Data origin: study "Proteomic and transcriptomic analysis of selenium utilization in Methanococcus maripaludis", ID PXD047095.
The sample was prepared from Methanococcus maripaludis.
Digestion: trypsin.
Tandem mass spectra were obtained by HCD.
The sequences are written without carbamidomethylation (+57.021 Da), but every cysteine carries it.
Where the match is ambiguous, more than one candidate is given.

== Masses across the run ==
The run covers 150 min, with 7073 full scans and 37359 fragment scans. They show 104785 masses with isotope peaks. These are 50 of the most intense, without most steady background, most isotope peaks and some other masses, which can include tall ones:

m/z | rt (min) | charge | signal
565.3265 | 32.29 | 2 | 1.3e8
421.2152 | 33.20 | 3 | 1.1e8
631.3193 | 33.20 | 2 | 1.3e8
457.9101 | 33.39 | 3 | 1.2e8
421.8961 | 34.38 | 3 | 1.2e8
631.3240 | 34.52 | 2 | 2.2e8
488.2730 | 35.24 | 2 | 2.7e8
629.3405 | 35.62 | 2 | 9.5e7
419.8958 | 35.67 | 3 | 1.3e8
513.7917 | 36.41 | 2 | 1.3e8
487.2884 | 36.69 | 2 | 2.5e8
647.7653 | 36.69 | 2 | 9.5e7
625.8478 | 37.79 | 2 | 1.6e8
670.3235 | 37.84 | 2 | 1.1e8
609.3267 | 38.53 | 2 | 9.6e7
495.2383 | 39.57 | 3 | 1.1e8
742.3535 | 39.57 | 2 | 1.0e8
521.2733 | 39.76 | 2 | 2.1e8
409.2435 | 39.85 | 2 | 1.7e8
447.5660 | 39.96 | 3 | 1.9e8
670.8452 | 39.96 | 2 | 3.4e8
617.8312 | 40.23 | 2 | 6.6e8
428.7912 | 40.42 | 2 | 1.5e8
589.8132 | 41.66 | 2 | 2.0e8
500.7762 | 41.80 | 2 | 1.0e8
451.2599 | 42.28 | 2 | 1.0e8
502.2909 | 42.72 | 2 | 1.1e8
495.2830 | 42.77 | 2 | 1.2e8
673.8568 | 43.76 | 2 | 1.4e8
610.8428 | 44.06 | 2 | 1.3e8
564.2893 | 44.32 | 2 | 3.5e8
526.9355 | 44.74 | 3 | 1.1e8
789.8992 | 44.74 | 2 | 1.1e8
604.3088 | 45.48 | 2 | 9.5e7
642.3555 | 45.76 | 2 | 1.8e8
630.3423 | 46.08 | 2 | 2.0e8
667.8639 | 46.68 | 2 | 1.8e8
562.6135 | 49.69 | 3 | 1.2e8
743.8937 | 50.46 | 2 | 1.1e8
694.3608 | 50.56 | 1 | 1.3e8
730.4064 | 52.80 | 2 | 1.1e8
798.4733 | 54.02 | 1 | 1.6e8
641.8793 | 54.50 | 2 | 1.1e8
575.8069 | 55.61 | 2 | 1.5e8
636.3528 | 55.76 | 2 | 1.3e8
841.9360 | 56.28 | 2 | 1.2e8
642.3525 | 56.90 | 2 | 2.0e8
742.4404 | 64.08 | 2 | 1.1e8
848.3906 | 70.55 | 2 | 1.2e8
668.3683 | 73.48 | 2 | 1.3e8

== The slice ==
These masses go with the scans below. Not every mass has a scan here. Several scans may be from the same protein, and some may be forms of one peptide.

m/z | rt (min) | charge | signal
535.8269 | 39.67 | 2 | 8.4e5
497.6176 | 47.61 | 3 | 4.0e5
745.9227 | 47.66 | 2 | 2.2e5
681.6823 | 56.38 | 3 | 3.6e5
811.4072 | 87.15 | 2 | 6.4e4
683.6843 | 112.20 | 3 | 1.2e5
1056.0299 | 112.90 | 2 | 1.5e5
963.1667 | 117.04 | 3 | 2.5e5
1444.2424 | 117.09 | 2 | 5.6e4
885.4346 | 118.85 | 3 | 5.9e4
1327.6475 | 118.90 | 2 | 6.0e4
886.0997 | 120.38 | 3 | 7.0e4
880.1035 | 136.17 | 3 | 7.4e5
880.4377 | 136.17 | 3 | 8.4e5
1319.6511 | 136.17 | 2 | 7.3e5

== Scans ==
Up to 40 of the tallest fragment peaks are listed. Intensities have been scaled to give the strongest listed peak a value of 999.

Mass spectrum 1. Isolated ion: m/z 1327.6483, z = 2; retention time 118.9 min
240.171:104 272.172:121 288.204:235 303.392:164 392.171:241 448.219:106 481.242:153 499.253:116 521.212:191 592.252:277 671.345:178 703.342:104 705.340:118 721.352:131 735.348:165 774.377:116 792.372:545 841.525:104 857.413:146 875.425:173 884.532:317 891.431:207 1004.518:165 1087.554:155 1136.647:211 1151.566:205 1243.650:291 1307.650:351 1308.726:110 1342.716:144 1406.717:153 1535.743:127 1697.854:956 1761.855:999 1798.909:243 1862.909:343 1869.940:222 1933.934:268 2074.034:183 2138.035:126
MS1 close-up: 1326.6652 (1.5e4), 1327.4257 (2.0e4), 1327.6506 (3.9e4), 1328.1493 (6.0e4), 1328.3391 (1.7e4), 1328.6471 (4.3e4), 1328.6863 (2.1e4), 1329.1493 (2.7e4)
Rank 1: STGVTAGFATPEEVGVM[+15.9949]IVSLAEGCR
Reliability: confident, 99%
Protein: Methanogenesis marker 14 protein (H0S71_02800, A0A7J9NPY3)
Annotated peaks: {"y16": 1761.855, "y16-CH4SO": 1697.854, "y7": 792.372, "y12": 1307.650, "b19": 1862.909, "y12-CH4SO": 1243.650, "y5": 592.252, "y18": 1933.934, "y17-CH4SO": 1798.909, "y3": 392.171, "y18-CH4SO": 1869.940, "y8": 891.431, "y10": 1151.566, "y4": 521.212, "y20-CH4SO": 2074.034, "b10-H2O": 875.425, "y9": 1004.518, "y10-CH4SO": 1087.554, "y13": 1406.717, "y13-CH4SO": 1342.716, "b8": 721.352, "y14": 1535.743, "y20": 2138.035, "y6": 705.340, "b6-H2O": 499.253, "b9-H2O": 774.377, "b8-H2O": 703.342}

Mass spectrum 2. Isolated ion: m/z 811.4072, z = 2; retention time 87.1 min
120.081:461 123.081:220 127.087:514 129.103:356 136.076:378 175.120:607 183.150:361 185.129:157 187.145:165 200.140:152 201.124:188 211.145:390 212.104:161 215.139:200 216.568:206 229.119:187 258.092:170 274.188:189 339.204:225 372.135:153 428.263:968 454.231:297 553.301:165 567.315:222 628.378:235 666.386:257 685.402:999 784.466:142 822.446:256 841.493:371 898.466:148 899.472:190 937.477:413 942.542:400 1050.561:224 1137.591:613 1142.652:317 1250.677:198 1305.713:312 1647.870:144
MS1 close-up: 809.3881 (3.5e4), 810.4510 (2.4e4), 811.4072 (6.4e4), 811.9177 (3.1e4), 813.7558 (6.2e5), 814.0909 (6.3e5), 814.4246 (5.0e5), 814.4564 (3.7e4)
Rank 1: NPCISIDFGTTLAGR
Reliability: confident, 99%
Protein: Methanogenesis marker 14 protein (H0S71_02800, A0A7J9NPY3)
Annotated peaks: {"y11": 1137.591, "y1": 175.120, "F immonium": 120.081, "y9": 937.477, "y8": 822.446, "y10": 1050.561, "y12": 1250.677, "b2": 212.104, "b3": 372.135}

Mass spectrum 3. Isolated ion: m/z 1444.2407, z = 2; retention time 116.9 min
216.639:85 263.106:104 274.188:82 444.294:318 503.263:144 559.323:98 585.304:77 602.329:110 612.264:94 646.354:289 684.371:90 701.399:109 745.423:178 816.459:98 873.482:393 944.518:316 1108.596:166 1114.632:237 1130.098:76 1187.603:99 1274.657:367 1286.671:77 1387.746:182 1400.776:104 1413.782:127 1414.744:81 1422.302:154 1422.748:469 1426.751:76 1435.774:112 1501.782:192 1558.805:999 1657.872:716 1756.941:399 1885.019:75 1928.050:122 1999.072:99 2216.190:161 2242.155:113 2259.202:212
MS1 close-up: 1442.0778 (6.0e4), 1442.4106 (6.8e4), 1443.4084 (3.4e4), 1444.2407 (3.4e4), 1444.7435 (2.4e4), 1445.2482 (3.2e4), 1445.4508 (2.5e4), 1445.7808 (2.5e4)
Rank 1: ITNNGEPYAK[+43.0058]VVGNLCGLAGAVSDAVVR
Reliability: fairly confident, 90%
Protein: Methanogenesis marker 14 protein (H0S71_02800, A0A7J9NPY3)
Annotated peaks: {"y16": 1558.805, "y17": 1657.872, "y18": 1756.941, "y9": 873.482, "y13": 1274.657, "y4": 444.294, "y10": 944.518, "y6": 646.354, "y12": 1114.632, "y22": 2259.202, "y15": 1501.782, "y14": 1387.746, "y7": 745.423, "internal PYAK[+43.0058]": 503.263, "y19": 1928.050, "internal PYAK[+43.0058]V": 602.329, "internal PYAK[+43.0058]VV": 701.399, "y20": 1999.072, "y5": 559.323, "y8": 816.459, "b6-NH3": 612.264, "y2": 274.188, "y22^2+": 1130.098}

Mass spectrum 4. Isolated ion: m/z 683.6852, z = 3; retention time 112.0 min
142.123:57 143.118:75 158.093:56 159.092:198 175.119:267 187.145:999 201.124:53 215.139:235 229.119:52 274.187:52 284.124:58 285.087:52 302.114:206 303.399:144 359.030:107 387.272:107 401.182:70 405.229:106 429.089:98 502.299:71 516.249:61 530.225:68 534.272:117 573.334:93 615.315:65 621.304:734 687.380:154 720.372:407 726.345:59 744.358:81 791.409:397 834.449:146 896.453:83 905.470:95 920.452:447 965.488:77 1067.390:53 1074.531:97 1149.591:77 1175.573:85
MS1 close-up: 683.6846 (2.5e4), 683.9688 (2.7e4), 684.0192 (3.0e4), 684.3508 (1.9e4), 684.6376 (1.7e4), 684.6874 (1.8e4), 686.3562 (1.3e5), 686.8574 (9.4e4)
Rank 1: TIWDVELTK[+43.0058]EAVSEMVR
Reliability: fairly confident, 90%
Protein: Methanogenesis marker 14 protein (H0S71_02800, A0A7J9NPY3)
Annotated peaks: {"a2": 187.145, "y5": 621.304, "y8": 920.452, "y6": 720.372, "y7": 791.409, "y1": 175.119, "b2": 215.139, "internal WD": 302.114, "W immonium": 159.092, "y4": 534.272, "y3": 405.229, "y9-NH3": 1074.531, "y10-NH3": 1175.573, "b6": 744.358, "y16-H2O^2+": 965.488, "internal WDV": 401.182, "internal WDVE": 530.225, "b5": 615.315, "b4": 516.249, "b6-H2O": 726.345, "y1-NH3": 158.093, "internal VE-CO": 201.124, "internal VE": 229.119, "y2": 274.187}

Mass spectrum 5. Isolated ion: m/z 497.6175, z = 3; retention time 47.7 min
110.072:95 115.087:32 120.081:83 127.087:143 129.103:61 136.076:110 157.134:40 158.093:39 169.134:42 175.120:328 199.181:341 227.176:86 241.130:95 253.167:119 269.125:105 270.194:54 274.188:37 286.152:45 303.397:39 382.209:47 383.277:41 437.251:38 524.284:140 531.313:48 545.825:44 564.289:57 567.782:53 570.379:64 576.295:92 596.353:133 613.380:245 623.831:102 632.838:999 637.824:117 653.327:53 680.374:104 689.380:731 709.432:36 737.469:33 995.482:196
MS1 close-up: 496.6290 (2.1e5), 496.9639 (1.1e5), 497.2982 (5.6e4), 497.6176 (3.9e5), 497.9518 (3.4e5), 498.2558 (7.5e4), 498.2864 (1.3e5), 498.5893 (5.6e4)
Rank 1: ILIRPSGTESYVR
Reliability: confident, 99%
Protein: Phosphoglucosamine mutase (glmM, A0A2L1CCU1)
Annotated peaks: {"y11^2+": 632.838, "y12^2+": 689.380, "a2": 199.181, "y1": 175.120, "y9": 995.482, "y4": 524.284, "Y immonium": 136.076, "y12-H2O^2+": 680.374, "y11-H2O^2+": 623.831, "y10^2+": 576.295, "b2": 227.176, "internal IR": 270.194, "y5": 653.327, "y10-NH3^2+": 567.782, "internal LIR": 383.277, "y1-NH3": 158.093, "y3": 437.251, "y2": 274.188, "b7": 737.469}

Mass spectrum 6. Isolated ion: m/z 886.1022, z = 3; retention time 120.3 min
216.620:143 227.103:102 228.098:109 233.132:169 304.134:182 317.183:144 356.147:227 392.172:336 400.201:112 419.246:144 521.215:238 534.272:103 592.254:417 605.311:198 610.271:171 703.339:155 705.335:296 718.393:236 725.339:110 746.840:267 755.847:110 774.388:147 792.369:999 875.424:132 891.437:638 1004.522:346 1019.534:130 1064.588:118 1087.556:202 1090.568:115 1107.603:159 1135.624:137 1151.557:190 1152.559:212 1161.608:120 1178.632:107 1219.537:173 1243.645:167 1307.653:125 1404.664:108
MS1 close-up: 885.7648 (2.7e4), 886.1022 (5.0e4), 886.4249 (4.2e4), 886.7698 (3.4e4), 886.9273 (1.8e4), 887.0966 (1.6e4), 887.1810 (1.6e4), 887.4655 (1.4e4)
Rank 1: STGVTAGFATPEEVGVM[+15.9949]IVSLAEGCR via the M+2 peak
Reliability: fairly confident, 90%
Protein: Methanogenesis marker 14 protein (H0S71_02800, A0A7J9NPY3)
Annotated peaks: {"y7": 792.369, "y8": 891.437, "y5": 592.254, "y9": 1004.522, "y3": 392.172, "y6": 705.335, "y4": 521.215, "internal PEE": 356.147, "y10 isotope": 1152.559, "y10-CH4SO": 1087.556, "y10": 1151.557, "internal GVM[+15.9949]": 304.134, "y12-CH4SO": 1243.645, "b8-H2O": 703.339, "b10-H2O": 875.424, "y12": 1307.653, "b3-H2O": 228.098, "b15": 1404.664, "internal PE": 227.103}

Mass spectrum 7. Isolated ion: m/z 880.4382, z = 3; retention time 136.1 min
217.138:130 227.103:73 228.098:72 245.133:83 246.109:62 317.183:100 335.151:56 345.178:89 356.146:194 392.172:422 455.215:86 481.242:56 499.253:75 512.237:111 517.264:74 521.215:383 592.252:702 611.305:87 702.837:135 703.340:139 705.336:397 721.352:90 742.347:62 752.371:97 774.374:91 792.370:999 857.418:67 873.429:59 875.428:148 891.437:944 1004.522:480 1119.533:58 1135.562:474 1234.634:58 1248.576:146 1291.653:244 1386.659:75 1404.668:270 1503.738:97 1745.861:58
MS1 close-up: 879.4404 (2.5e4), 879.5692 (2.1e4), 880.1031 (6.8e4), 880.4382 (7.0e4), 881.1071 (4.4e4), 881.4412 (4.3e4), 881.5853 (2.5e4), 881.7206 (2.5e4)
Rank 1: STGVTAGFATPEEVGVMIVSLAEGCR via the M+1 peak
Reliability: confident, 99%
Protein: Methanogenesis marker 14 protein (H0S71_02800, A0A7J9NPY3)
Annotated peaks: {"y7": 792.370, "y8": 891.437, "y5": 592.252, "y9": 1004.522, "y10": 1135.562, "y3": 392.172, "y6": 705.336, "y4": 521.215, "b15": 1404.668, "y12": 1291.653, "internal PEE": 356.146, "b10-H2O": 875.428, "b13": 1248.576, "b8-H2O": 703.340, "internal MI-CO": 217.138, "internal PEEVG": 512.237, "a4": 317.183, "b16": 1503.738, "b9-H2O": 774.374, "b8": 721.352, "b4": 345.178, "internal PEEVGV": 611.305, "internal PEEV": 455.215, "internal MI": 245.133, "b15-H2O": 1386.659, "b6-H2O": 499.253, "b6": 517.264, "internal PE": 227.103, "b3-H2O": 228.098, "b3": 246.109, "y16^2+": 873.429, "b12": 1119.533, "y11": 1234.634, "y16": 1745.861, "y2": 335.151}

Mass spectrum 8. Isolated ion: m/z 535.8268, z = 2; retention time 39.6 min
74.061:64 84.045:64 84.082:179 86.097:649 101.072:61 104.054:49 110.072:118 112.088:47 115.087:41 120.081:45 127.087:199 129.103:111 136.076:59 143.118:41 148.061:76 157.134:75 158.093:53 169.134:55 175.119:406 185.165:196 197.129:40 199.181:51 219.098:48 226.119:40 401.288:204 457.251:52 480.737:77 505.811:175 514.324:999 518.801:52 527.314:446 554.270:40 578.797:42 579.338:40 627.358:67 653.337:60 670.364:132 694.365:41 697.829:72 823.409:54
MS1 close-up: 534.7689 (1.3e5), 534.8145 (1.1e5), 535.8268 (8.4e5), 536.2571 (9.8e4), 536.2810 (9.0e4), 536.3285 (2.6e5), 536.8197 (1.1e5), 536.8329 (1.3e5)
Rank 1: unknown

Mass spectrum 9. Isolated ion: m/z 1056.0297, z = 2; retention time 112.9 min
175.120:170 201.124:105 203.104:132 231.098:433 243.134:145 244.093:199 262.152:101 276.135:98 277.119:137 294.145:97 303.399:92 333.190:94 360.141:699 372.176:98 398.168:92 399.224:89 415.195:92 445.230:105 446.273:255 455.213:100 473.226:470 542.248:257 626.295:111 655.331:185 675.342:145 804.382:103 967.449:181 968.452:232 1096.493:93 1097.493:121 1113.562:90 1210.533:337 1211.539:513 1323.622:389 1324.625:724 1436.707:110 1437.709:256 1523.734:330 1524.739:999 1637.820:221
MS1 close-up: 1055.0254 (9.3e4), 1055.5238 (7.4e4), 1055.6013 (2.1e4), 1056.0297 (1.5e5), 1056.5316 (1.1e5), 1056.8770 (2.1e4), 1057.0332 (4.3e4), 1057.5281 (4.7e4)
Rank 1: TEELISIINEYENDLASR via the M+2 peak
Reliability: confident, 99%
Protein: Iron complex transport system substrate-binding protein (yclQ, A0A2L1CCE8)
Annotated peaks: {"y13 isotope": 1524.739, "y11 isotope": 1324.625, "b3": 360.141, "y10 isotope": 1211.539, "b4": 473.226, "b2": 231.098, "y11": 1323.622, "y10": 1210.533, "y13": 1523.734, "y12 isotope": 1437.709, "y4": 446.273, "y8 isotope": 968.452, "internal NE": 244.093, "b6-H2O": 655.331, "y8": 967.449, "y1": 175.120, "y6": 675.342, "internal EL": 243.134, "a2": 203.104, "y9 isotope": 1097.493, "y12": 1436.707, "internal IS": 201.124, "a4": 445.230, "y7": 804.382, "y2": 262.152, "b4-H2O": 455.213, "internal EEL": 372.176, "y3": 333.190, "y9": 1096.493}

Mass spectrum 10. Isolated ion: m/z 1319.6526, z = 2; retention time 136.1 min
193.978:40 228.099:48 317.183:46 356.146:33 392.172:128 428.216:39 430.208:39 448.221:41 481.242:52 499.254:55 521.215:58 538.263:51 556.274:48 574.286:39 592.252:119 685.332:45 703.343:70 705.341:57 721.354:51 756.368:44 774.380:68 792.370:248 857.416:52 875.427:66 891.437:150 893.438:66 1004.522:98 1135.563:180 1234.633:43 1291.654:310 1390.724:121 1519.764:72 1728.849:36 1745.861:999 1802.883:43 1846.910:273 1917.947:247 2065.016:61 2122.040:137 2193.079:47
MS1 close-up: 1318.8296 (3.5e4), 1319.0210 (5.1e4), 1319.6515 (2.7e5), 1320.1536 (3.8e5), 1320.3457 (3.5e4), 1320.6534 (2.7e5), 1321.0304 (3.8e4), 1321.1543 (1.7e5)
Against scan 1, the neutral mass is about 15.99 Da lighter. The peaks in common include that scan's b8, y3, y4, y5, y6, y7, y8 and y9. Moved by the same mass: scan 1's y10 to 1135.563, y12 to 1291.654, y13 to 1390.724, y14 to 1519.764, y16 to 1745.861.
Rank 1: STGVTAGFATPEEVGVMIVSLAEGCR
Reliability: confident, 99%
Protein: Methanogenesis marker 14 protein (H0S71_02800, A0A7J9NPY3)
Annotated peaks: {"y16": 1745.861, "y12": 1291.654, "y7": 792.370, "y18": 1917.947, "y10": 1135.563, "y8": 891.437, "y20": 2122.040, "y3": 392.172, "y13": 1390.724, "y5": 592.252, "y9": 1004.522, "y14": 1519.764, "b8-H2O": 703.343, "b9-H2O": 774.380, "b10": 893.438, "b10-H2O": 875.427, "y19": 2065.016, "y4": 521.215, "y6": 705.341, "b6-H2O": 499.254, "b8": 721.354, "b7-H2O": 556.274, "b3-H2O": 228.099, "y21": 2193.079, "y11": 1234.633, "b5-H2O": 428.216, "b7": 574.286, "y16-NH3": 1728.849, "internal PEE": 356.146}

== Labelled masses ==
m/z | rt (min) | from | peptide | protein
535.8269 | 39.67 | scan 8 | unknown | -
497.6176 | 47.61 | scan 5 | ILIRPSGTESYVR | glmM
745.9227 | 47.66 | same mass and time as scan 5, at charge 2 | ILIRPSGTESYVR | glmM
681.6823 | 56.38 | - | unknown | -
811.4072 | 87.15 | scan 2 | NPCISIDFGTTLAGR | Methanogenesis marker 14 protein (A0A7J9NPY3)
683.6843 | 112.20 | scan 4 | TIWDVELTK[+43.0058]EAVSEMVR | Methanogenesis marker 14 protein (A0A7J9NPY3)
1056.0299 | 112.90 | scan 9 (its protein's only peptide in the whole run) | TEELISIINEYENDLASR via the M+2 peak | yclQ (rests on one peptide)
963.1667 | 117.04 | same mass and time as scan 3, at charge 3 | ITNNGEPYAK[+43.0058]VVGNLCGLAGAVSDAVVR | Methanogenesis marker 14 protein (A0A7J9NPY3)
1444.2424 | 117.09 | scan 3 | ITNNGEPYAK[+43.0058]VVGNLCGLAGAVSDAVVR | Methanogenesis marker 14 protein (A0A7J9NPY3)
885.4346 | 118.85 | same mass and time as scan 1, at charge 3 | STGVTAGFATPEEVGVM[+15.9949]IVSLAEGCR | Methanogenesis marker 14 protein (A0A7J9NPY3)
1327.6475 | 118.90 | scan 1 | STGVTAGFATPEEVGVM[+15.9949]IVSLAEGCR | Methanogenesis marker 14 protein (A0A7J9NPY3)
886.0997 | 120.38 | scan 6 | STGVTAGFATPEEVGVM[+15.9949]IVSLAEGCR via the M+2 peak | Methanogenesis marker 14 protein (A0A7J9NPY3)
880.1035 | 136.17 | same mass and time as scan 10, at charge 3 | STGVTAGFATPEEVGVMIVSLAEGCR | Methanogenesis marker 14 protein (A0A7J9NPY3)
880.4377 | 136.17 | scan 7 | STGVTAGFATPEEVGVMIVSLAEGCR via the M+1 peak | Methanogenesis marker 14 protein (A0A7J9NPY3)
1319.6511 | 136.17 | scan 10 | STGVTAGFATPEEVGVMIVSLAEGCR | Methanogenesis marker 14 protein (A0A7J9NPY3)

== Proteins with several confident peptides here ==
- Scans 1, 2, 3, 4, 6, 7 and 10: 4 peptides of Methanogenesis marker 14 protein (H0S71_02800, A0A7J9NPY3). These scans cover residues 97-113, 136-161 and 236-278 of its 492 residues.